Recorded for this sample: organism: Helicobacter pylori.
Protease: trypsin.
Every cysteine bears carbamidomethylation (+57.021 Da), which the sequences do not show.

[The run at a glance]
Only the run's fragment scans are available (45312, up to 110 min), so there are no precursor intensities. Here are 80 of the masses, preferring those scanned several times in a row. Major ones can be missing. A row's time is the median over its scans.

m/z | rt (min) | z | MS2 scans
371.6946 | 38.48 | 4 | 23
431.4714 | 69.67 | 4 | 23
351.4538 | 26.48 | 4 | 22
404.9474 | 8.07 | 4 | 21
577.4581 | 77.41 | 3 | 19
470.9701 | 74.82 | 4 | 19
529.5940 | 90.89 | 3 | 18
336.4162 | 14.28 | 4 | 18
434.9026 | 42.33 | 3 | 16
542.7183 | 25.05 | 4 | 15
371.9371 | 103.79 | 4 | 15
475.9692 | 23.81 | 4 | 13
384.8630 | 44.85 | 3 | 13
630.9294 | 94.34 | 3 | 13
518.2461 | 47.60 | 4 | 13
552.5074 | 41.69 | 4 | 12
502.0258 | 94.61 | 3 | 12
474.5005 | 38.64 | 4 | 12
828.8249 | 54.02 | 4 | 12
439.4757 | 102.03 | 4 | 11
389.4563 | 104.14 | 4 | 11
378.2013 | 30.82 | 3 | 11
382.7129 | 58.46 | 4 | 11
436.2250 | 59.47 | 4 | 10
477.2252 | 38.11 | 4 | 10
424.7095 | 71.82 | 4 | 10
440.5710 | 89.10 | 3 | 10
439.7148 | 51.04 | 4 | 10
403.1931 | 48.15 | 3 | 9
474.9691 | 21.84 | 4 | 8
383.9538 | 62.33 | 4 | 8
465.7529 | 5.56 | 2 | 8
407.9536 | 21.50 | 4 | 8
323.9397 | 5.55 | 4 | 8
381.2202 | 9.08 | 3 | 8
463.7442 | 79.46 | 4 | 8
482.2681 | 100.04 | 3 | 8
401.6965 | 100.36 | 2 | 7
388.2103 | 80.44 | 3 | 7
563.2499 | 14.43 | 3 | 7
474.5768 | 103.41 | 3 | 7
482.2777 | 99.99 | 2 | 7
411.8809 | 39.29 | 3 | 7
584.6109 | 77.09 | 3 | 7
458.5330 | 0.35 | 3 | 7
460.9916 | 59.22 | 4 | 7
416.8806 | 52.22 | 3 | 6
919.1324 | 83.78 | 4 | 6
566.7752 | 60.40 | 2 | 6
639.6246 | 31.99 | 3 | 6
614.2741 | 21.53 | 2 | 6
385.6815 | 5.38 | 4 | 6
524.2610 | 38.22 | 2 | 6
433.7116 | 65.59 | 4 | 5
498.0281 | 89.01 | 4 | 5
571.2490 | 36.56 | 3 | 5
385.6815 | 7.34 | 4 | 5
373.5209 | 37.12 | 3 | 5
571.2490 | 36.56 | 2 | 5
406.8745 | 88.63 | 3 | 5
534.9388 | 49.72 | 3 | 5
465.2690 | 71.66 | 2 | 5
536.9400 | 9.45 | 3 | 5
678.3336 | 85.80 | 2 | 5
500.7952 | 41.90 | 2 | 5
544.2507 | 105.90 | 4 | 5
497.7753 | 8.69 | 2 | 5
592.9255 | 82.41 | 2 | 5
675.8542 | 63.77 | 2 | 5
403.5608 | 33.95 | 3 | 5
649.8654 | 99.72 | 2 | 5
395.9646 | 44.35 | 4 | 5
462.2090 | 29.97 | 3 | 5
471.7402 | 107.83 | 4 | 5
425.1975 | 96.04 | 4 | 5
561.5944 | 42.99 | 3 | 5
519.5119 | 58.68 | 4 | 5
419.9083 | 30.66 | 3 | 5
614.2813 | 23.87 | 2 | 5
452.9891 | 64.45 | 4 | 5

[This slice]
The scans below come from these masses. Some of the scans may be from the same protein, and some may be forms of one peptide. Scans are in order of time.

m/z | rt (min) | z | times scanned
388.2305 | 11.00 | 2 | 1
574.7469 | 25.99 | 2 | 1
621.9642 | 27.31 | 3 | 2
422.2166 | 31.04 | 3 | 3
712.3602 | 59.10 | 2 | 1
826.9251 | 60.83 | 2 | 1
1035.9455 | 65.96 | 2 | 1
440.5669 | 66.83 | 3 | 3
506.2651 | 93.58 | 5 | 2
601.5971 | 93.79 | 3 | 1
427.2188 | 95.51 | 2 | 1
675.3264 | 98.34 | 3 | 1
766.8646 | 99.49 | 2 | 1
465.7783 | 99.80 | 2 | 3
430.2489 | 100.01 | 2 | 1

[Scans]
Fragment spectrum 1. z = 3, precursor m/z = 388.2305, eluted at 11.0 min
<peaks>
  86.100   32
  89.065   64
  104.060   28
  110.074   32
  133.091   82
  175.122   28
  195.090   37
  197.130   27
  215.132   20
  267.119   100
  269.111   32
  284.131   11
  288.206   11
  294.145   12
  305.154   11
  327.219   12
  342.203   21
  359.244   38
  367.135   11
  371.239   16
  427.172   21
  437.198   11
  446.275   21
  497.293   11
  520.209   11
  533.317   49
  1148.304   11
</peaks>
Best candidate: unidentified

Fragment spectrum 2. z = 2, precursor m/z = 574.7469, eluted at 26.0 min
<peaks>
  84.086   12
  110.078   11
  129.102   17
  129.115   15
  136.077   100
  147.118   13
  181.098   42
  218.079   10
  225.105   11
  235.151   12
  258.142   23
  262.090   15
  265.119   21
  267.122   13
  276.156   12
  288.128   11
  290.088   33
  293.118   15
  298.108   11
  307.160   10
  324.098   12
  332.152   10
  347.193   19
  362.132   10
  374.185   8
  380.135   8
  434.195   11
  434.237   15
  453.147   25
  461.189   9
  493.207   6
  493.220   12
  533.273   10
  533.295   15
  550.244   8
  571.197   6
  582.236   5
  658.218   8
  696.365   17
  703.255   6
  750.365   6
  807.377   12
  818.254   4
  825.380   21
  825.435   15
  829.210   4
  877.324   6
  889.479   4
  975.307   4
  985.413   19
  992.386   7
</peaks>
Best candidate: YCEYVSAEK
Est. probability: 99%
Alternatives: nothing close
Assignments:
  129.102 y1-H2O+
  136.077 imm. Y
  147.118 y1+
  258.142 y2-H2O+
  265.119 int EY-CO
  276.156 y2+
  293.118 int EY
  324.098 b2+
  347.193 y3+
  434.237 y4+
  453.147 b3+
  493.220 y8++
  533.295 y5+
  696.365 y6+
  807.377 y7-H2O+
  825.380 y7+
  985.413 y8+

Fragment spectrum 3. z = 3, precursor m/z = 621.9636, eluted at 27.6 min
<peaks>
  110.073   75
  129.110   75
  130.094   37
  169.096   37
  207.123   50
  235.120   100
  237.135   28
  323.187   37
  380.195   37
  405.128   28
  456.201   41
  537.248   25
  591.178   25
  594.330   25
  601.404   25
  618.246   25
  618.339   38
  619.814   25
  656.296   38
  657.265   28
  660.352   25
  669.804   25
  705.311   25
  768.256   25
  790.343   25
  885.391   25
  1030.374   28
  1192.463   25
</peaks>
Best candidate: unknown

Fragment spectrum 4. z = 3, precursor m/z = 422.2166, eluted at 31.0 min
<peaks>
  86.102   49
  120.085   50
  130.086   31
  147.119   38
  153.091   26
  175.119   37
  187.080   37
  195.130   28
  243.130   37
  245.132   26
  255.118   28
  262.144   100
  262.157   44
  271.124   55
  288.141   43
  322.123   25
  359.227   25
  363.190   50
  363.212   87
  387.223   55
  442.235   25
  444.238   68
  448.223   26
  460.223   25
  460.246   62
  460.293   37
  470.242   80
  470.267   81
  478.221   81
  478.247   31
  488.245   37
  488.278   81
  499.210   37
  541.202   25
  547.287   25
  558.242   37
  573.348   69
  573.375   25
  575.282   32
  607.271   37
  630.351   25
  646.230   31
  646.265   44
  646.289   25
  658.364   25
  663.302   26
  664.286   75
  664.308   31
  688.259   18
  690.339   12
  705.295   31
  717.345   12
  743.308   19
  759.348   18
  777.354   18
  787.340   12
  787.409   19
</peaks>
Best candidate: RMVTLGEDTSR
Est. probability: 99%
Alternatives: nothing close
Assignments:
  175.119 y1+
  245.132 y2-NH3+
  262.157 y2+
  271.124 b2-NH3+
  288.141 b2+
  359.227 a3+
  363.190 y3+
  387.223 b3+
  460.223 y4-H2O+
  470.242 b4-H2O+
  478.221 y4+
  488.278 b4+
  607.271 y5+
  646.289 y6-H2O+
  658.364 b6+
  664.286 y6+
  759.348 y7-H2O+
  777.354 y7+
  787.409 b7+

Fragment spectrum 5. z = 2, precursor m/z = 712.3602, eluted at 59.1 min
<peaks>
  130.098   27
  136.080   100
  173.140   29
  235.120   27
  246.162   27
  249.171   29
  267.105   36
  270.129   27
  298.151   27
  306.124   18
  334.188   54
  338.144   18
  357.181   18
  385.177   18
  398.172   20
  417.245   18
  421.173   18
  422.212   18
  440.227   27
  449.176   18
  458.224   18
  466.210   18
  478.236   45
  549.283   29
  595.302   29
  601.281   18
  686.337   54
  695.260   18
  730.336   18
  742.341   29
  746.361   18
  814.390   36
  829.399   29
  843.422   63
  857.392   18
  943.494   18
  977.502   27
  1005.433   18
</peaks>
Best candidate: IGYLYQHAETTK
Est. probability: 99%
Alternatives: nothing close
Assignments:
  334.188 b3+
  338.144 int HAE
  478.236 y4+
  549.283 y5+
  686.337 y6+
  814.390 y7+
  857.392 b7-H2O+
  977.502 y8+

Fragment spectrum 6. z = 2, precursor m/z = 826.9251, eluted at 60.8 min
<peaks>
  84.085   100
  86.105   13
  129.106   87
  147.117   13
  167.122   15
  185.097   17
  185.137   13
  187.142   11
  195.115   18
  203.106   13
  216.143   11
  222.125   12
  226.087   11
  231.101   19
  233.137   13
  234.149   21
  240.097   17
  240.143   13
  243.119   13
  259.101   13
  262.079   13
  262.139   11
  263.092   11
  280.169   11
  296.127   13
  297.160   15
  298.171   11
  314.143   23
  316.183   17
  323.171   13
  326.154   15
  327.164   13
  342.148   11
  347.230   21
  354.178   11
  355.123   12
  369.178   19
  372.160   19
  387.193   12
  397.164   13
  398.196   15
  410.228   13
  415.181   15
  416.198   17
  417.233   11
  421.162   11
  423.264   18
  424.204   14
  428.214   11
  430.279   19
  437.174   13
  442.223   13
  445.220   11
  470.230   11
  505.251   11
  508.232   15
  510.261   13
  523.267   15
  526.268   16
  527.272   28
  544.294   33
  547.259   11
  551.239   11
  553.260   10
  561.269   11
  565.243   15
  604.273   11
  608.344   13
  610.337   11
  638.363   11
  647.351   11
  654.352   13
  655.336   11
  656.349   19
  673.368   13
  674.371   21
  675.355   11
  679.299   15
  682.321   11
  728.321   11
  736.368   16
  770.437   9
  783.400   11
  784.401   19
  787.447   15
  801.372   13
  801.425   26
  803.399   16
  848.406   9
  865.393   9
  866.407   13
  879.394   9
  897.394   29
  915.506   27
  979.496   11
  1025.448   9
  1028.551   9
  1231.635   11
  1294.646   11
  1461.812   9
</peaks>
Best candidate: KTETTLIEQNM[+15.9949]LSK with an M+1 precursor
Est. probability: 40%
Alternatives: KTETTLIEQ[+0.9840]NM[+15.9949]LSK (prob. 25%); KTETTLIEQN[+0.9840]M[+15.9949]LSK (prob. 15%)
Assignments (first sequence):
  147.117 y1+
  234.149 y2+
  347.230 y3+
  424.204 y7-H2O++
  442.223 b4-H2O+
  561.269 b5+
  647.351 y11++
  656.349 b6-H2O+
  674.371 b6+
  736.368 y6+
  770.437 b7-NH3+
  787.447 b7+
  848.406 y7-NH3+
  865.393 y7+
  866.407 y7+ isotope

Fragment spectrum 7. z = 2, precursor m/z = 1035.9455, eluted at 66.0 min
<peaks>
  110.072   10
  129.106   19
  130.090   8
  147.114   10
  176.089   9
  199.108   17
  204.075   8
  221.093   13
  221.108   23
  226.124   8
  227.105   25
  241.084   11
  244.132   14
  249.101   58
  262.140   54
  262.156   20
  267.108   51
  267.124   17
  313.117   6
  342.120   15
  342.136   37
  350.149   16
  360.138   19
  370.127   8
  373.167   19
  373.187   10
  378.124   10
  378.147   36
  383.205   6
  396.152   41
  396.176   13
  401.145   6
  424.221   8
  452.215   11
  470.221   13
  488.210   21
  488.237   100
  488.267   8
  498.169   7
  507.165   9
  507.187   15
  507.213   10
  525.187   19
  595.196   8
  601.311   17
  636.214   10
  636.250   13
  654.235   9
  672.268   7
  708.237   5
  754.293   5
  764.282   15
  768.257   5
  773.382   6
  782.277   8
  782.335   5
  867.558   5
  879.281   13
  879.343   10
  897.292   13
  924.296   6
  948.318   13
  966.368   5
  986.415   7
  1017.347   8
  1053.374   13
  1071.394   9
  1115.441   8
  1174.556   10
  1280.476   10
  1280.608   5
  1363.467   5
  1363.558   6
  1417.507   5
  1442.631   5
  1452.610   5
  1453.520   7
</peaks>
Best candidate: EHEEEQDSSLNTALPEDK
Est. probability: 99%
Alternatives: nothing close
Assignments:
  110.072 imm. H
  130.090 y1-NH3+
  147.114 y1+
  199.108 int PE-CO
  227.105 int PE
  244.132 y2-H2O+
  249.101 b2-H2O+
  262.140 y2+
  267.108 b2+
  373.167 y3-H2O+
  378.147 b3-H2O+
  396.152 b3+
  470.221 y4-H2O+
  488.237 y4+
  507.187 b4-H2O+
  525.187 b4+
  601.311 y5+
  636.214 b5-H2O+
  654.235 b5+
  754.293 a6+
  764.282 b6-H2O+
  773.382 y7+
  782.277 b6+
  879.281 b7-H2O+
  897.292 b7+
  966.368 b8-H2O+
  1053.374 b9-H2O+
  1071.394 b9+
  1174.556 y11+
  1280.476 b11-H2O+
  1452.610 b13-H2O+
  1453.520 b13-NH3+

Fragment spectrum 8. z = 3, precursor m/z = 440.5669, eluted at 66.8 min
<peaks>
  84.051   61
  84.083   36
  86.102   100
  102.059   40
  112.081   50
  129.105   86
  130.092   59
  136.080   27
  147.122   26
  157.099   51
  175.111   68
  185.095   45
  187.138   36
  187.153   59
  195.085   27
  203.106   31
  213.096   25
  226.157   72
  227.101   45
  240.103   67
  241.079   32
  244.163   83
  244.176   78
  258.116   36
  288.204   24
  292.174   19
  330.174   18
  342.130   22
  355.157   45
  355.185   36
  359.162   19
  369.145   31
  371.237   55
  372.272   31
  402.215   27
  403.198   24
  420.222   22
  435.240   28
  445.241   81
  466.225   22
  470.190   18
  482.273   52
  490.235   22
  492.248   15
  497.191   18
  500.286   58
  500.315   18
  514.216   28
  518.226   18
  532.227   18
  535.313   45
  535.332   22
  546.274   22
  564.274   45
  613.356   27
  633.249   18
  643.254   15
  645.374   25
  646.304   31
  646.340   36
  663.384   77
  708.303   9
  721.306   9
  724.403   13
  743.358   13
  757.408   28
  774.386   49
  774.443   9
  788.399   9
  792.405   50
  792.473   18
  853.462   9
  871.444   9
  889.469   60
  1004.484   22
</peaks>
Best candidate: TTIDPEQYKPK
Est. probability: 99%
Alternatives: nothing close
Assignments:
  84.083 imm. K-NH3
  175.111 a2+
  185.095 b2-H2O+
  203.106 b2+
  226.157 y2-H2O+
  244.163 y2+
  342.130 int DPE
  355.157 int PEQ
  372.272 y3+
  420.222 int QYK
  445.241 y7++
  470.190 int DPEQ
  518.226 int PEQY
  535.332 y4+
  646.340 y5-NH3+
  663.384 y5+
  774.386 y6-H2O+
  792.405 y6+
  871.444 y7-H2O+
  889.469 y7+
  1004.484 y8+

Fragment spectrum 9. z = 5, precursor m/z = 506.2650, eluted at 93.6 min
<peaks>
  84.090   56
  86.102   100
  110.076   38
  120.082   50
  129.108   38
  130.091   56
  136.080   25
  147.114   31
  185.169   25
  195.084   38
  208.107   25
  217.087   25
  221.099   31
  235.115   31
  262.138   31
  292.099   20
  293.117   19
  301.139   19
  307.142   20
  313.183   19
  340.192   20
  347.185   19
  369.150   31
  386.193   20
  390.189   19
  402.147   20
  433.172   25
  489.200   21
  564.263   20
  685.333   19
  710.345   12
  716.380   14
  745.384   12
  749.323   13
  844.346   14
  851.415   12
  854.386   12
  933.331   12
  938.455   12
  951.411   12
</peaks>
Best candidate: no reliable match

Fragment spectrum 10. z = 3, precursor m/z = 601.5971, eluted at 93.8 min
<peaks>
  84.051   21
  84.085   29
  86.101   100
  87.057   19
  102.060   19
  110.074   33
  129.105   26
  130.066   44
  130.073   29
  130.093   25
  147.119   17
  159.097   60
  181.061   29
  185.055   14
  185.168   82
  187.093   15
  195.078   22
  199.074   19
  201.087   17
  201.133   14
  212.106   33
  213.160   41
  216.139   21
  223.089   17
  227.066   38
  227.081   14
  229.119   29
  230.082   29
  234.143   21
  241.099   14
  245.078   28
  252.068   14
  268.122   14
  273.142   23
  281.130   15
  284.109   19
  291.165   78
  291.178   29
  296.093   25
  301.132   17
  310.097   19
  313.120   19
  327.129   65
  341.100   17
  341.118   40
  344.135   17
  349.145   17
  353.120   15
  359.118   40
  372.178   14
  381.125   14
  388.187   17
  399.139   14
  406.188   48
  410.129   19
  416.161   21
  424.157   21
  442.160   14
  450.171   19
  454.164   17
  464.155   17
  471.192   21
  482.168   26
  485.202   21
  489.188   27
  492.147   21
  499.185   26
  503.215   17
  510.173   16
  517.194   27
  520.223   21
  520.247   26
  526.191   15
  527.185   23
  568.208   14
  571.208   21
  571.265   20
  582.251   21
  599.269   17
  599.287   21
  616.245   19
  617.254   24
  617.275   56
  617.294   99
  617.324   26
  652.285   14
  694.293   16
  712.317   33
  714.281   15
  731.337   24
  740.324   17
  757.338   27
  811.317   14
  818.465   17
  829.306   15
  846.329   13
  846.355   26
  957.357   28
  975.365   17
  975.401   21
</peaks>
Best candidate: LVEDNWAEDNPNDGSK
Est. probability: 99%
Alternatives: nothing close
Assignments:
  87.057 imm. N
  129.105 y1-H2O+
  185.168 a2+
  213.160 b2+
  216.139 y2-H2O+
  234.143 y2+
  291.165 y3+
  327.129 int DNP
  359.118 int EDN
  388.187 y4-H2O+
  406.188 y4+
  416.161 int DNW
  503.215 y5-NH3+
  520.247 y5+
  571.265 b5+
  599.287 y6-H2O+
  617.294 y6+
  714.281 y7-NH3+
  731.337 y7+
  740.324 b6-NH3+
  757.338 b6+
  829.306 y8-NH3+
  846.355 y8+
  957.357 y9-H2O+
  975.401 y9+

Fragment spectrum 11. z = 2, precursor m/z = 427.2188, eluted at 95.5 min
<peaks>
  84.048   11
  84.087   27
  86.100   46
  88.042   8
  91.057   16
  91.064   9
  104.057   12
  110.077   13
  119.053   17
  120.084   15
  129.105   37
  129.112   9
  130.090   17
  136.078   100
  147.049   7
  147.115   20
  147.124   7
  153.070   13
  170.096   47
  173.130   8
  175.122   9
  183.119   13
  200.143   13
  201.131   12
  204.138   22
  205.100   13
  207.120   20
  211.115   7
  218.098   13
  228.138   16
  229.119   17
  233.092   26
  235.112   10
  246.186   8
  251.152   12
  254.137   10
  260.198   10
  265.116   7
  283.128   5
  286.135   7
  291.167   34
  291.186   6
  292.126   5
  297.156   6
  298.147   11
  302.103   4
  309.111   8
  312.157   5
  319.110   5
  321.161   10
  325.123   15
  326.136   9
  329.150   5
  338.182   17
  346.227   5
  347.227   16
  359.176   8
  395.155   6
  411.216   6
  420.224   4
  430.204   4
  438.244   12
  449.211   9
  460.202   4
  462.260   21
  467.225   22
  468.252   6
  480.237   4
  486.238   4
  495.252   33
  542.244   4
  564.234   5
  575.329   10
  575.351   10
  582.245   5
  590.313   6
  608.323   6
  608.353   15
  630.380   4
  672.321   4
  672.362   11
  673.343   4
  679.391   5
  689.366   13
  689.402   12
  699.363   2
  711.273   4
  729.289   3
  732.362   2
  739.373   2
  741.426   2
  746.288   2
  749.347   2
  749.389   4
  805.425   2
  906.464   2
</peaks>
Best candidate: NMLGFSGK
Est. probability: 99%
Alternatives: nothing close
Assignments:
  120.084 imm. F
  129.105 y1-H2O+
  130.090 y1-NH3+
  147.115 y1+
  204.138 y2+
  211.115 y4-NH3++
  218.098 a2+
  291.167 y3+
  359.176 b3+
  420.224 y4-H2O+
  438.244 y4+
  495.252 y5+
  590.313 y6-H2O+
  608.353 y6+
  739.373 y7+

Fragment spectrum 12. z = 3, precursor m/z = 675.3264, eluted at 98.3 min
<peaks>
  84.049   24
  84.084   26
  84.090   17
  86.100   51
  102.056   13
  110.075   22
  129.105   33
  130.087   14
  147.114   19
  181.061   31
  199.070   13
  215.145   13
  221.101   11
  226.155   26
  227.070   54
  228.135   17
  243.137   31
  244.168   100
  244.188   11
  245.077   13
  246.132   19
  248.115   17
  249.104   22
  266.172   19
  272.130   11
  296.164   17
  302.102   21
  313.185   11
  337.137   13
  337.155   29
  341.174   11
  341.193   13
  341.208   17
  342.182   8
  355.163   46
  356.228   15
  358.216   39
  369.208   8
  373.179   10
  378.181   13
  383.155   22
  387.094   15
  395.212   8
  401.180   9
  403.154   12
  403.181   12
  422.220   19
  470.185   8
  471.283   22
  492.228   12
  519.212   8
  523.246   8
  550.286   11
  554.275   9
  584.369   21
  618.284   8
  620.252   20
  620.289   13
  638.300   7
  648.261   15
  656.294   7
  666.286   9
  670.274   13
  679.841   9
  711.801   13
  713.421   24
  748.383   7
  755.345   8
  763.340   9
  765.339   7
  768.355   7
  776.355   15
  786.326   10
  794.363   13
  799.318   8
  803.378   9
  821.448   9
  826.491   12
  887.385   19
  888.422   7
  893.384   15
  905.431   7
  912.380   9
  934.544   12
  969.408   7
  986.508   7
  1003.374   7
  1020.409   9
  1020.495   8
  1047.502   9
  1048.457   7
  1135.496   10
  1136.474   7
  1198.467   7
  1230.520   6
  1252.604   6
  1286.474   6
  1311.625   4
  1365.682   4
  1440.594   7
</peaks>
Best candidate: EDGVQHKEDCLEIINPK
Est. probability: 99%
Alternatives: nothing close
Assignments:
  102.056 a1+
  129.105 y1-H2O+
  130.087 y1-NH3+
  147.114 y1+
  226.155 y2-H2O+
  227.070 b2-H2O+
  244.168 y2+
  245.077 b2+
  302.102 b3+
  341.174 y3-NH3+
  358.216 y3+
  383.155 b4-H2O+
  401.180 b4+
  422.220 int GVQH
  471.283 y4+
  584.369 y5+
  648.261 b6-H2O+
  656.294 b11++
  666.286 b6+
  679.841 y11++
  711.801 b12-H2O++
  713.421 y6+
  748.383 y12++
  768.355 b13-H2O++
  776.355 b7-H2O+
  794.363 b7+
  803.378 y13-H2O++
  826.491 y7+
  905.431 b8-H2O+
  986.508 y8+
  1020.409 b9-H2O+
  1198.467 b10+
  1440.594 b12+

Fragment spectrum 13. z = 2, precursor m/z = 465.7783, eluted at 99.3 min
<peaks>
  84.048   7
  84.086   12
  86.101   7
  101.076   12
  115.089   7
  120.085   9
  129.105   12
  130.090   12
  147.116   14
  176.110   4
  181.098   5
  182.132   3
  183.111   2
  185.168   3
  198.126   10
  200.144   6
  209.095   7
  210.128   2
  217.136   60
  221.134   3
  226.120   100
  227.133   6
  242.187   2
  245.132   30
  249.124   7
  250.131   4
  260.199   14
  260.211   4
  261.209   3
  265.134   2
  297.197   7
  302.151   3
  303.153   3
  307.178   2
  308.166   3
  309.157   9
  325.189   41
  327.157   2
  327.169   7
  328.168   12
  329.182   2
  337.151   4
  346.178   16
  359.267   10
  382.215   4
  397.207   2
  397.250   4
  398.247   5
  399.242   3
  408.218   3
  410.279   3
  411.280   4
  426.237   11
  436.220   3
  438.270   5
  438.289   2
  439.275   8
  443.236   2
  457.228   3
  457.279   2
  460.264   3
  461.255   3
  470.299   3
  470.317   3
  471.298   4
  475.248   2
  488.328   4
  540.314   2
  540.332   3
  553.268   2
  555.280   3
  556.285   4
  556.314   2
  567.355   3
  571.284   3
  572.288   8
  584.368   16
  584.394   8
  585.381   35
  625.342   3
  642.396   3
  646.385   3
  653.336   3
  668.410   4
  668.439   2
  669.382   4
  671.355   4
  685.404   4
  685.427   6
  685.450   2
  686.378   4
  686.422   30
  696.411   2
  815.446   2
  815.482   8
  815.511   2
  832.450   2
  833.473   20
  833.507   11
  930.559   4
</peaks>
Best candidate: PFTPQVLK with an M+1 precursor
Est. probability: 90%
Alternatives: nothing close
Assignments:
  129.105 y1-H2O+
  130.090 y1-NH3+
  147.116 y1+
  217.136 a2+
  242.187 y2-H2O+
  245.132 b2+
  260.199 y2+
  309.157 int TPQ-H2O
  325.189 int PQV
  327.169 int TPQ
  328.168 b3-H2O+
  346.178 b3+
  359.267 y3+
  426.237 int TPQV
  438.270 int PQVL
  443.236 b4+
  470.299 y4-NH3+
  553.268 b5-H2O+
  567.355 y5-NH3+
  571.284 b5+
  572.288 b5+ isotope
  584.368 y5+
  585.381 y5+ isotope
  653.336 b6-NH3+
  668.410 y6-NH3+
  685.427 y6+
  686.422 y6+ isotope
  815.482 y7-NH3+

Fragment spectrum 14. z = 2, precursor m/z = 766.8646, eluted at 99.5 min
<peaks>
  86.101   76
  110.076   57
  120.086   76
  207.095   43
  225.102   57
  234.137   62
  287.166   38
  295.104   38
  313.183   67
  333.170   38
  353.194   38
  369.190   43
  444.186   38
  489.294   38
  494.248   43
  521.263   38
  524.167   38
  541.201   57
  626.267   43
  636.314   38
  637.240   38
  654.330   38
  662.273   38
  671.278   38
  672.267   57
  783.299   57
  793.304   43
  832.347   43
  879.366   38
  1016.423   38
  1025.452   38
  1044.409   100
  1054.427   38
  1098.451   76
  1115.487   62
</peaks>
Best candidate: NSSDHLENFAIASK
Est. probability: 90%
Alternatives: nothing close
Assignments:
  234.137 y2+
  287.166 y3-H2O+
  489.294 y5+
  524.167 b5-NH3+
  541.201 b5+
  637.240 b6-NH3+
  783.299 b7+
  879.366 b8-H2O+
  1016.423 a9+
  1044.409 b9+
  1098.451 b10-NH3+
  1115.487 b10+

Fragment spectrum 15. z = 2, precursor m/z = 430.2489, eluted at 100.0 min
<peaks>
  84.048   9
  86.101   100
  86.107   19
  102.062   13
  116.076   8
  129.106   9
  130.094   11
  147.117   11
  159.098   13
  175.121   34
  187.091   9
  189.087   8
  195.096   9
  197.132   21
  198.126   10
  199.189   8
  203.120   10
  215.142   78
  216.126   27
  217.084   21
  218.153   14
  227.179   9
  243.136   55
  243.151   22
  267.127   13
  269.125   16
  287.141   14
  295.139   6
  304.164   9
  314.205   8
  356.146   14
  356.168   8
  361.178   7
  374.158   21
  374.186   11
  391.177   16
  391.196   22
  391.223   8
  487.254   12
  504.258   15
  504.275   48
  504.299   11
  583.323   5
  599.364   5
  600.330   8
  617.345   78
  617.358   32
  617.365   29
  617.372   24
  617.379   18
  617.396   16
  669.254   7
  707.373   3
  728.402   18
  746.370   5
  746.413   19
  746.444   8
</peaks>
Best candidate: LELLSER
Est. probability: 95%
Alternatives: nothing close
Assignments:
  84.048 imm. E-H2O
  175.121 y1+
  215.142 a2+
  243.136 b2+
  287.141 y2-NH3+
  304.164 y2+
  314.205 int LLS
  391.196 y3+
  487.254 y4-NH3+
  504.275 y4+
  599.364 y5-H2O+
  600.330 y5-NH3+
  617.365 y5+
  728.402 y6-H2O+
  746.413 y6+

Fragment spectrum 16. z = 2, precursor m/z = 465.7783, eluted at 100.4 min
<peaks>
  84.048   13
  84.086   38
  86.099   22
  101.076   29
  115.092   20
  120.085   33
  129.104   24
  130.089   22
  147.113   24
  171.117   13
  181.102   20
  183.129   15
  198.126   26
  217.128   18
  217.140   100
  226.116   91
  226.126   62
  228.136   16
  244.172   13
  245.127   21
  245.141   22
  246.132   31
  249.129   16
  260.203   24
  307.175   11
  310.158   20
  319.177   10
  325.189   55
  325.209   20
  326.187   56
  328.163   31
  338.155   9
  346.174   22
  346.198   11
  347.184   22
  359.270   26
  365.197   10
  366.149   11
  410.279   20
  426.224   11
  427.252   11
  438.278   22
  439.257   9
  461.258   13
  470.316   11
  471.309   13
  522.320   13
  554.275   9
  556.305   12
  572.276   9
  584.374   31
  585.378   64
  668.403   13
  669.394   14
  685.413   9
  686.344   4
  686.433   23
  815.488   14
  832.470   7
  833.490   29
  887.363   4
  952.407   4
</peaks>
Best candidate: PFTPQVLK with an M+1 precursor
Est. probability: 90%
Alternatives: nothing close
Assignments:
  86.099 imm. L/I
  129.104 y1-H2O+
  130.089 y1-NH3+
  147.113 y1+
  217.128 a2+
  244.172 y4++
  245.127 b2+
  260.203 y2+
  325.189 int PQV
  328.163 b3-H2O+
  346.174 b3+
  359.270 y3+
  470.316 y4-NH3+
  554.275 b5-NH3+
  584.374 y5+
  585.378 y5+ isotope
  668.403 y6-NH3+
  685.413 y6+
  815.488 y7-NH3+
  832.470 y7+

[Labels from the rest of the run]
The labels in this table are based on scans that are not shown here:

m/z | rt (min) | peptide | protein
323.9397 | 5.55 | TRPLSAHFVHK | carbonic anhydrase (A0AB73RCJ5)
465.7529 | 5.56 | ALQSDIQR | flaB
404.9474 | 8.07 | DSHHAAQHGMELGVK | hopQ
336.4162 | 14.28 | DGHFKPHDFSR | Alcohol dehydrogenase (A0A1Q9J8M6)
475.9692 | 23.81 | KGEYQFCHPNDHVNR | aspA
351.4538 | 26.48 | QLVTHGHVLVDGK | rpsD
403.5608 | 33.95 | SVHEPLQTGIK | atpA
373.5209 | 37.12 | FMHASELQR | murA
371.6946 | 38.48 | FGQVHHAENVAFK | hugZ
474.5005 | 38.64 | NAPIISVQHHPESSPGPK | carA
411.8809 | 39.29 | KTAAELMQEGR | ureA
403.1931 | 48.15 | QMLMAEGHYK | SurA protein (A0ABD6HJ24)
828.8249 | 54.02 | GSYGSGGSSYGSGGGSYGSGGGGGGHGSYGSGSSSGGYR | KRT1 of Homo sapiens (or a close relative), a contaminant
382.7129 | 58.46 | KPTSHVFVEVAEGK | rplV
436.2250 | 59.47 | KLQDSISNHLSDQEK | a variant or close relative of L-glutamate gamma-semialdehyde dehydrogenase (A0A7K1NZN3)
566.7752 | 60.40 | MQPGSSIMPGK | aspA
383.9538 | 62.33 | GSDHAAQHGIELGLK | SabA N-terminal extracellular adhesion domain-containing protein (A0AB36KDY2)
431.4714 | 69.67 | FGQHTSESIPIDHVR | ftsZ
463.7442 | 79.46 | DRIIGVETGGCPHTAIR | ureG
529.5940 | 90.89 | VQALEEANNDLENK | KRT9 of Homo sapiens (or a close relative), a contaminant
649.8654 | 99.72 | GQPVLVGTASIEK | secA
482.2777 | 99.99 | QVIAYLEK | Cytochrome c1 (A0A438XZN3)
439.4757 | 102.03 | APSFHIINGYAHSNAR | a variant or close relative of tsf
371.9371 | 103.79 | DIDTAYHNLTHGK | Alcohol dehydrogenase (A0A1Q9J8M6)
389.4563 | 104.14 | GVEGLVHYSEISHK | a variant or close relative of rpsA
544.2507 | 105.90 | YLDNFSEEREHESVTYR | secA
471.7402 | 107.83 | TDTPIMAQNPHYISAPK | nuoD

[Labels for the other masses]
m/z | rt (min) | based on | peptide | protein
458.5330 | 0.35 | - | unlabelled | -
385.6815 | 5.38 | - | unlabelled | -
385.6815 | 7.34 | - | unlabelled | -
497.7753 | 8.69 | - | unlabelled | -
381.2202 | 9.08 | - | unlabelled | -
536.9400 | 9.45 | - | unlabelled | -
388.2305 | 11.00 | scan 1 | unlabelled | -
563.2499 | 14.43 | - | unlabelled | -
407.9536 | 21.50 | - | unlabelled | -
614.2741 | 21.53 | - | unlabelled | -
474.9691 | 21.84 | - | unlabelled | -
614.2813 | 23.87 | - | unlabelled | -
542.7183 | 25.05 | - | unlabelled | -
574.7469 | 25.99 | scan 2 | YCEYVSAEK | fcl
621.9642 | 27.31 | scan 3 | unlabelled | -
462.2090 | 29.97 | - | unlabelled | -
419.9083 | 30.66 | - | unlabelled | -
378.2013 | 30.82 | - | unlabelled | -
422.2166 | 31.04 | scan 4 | RMVTLGEDTSR | ygiC
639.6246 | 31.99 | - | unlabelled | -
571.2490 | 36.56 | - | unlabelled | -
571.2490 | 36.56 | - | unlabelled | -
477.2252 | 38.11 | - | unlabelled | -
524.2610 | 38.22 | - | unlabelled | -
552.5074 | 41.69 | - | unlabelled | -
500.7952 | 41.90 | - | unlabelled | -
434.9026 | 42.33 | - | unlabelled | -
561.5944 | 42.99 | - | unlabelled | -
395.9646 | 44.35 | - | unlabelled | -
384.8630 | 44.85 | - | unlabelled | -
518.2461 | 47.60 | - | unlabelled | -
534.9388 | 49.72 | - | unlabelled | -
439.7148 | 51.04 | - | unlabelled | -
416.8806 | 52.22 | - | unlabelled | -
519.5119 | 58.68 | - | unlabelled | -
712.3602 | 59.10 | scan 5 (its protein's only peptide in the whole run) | IGYLYQHAETTK | Outer membrane protein (A0A2A6XG98) (rests on one peptide)
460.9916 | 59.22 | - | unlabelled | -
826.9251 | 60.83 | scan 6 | KTETTLIEQNM[+15.9949]LSK with an M+1 precursor (modification uncertain) | HP_1588 (or a close relative)
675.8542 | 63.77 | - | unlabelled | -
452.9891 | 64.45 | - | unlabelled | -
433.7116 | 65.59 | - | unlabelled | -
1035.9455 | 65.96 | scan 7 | EHEEEQDSSLNTALPEDK | Flagellar motor protein (A0A024C633)
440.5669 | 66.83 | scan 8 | TTIDPEQYKPK | Flagellar protein FlaG (A0AAE7P6Z0)
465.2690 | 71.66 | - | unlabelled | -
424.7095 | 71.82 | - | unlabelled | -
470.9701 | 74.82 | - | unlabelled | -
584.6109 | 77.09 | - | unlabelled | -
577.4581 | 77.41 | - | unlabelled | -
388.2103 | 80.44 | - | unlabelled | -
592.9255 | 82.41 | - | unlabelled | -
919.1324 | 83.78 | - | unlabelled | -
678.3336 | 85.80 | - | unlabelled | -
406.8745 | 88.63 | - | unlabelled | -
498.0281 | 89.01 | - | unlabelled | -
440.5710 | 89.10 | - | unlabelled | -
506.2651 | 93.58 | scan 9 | unlabelled | -
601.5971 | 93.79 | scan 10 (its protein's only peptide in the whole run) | LVEDNWAEDNPNDGSK | Putative nickel-responsive regulator (A0A0L6D1J6) (rests on one peptide)
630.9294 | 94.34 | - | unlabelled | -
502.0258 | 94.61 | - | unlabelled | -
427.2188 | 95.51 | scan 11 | NMLGFSGK | deoB
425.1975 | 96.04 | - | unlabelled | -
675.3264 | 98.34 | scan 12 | EDGVQHKEDCLEIINPK | def
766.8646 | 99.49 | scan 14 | NSSDHLENFAIASK | RNA polymerase factor sigma-54 (A0ABD7CC26)
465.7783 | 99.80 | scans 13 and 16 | PFTPQVLK with an M+1 precursor | -
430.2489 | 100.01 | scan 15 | LELLSER | Flagellar protein FlaG (A0AAE7P6Z0)
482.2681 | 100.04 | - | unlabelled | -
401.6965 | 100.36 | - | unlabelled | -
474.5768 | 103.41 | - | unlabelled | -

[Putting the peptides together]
- Scans 8 and 15: 2 peptides of Flagellar protein FlaG (HG562_03180, A0AAE7P6Z0). These scans cover residues 39-56 of its 119 residues.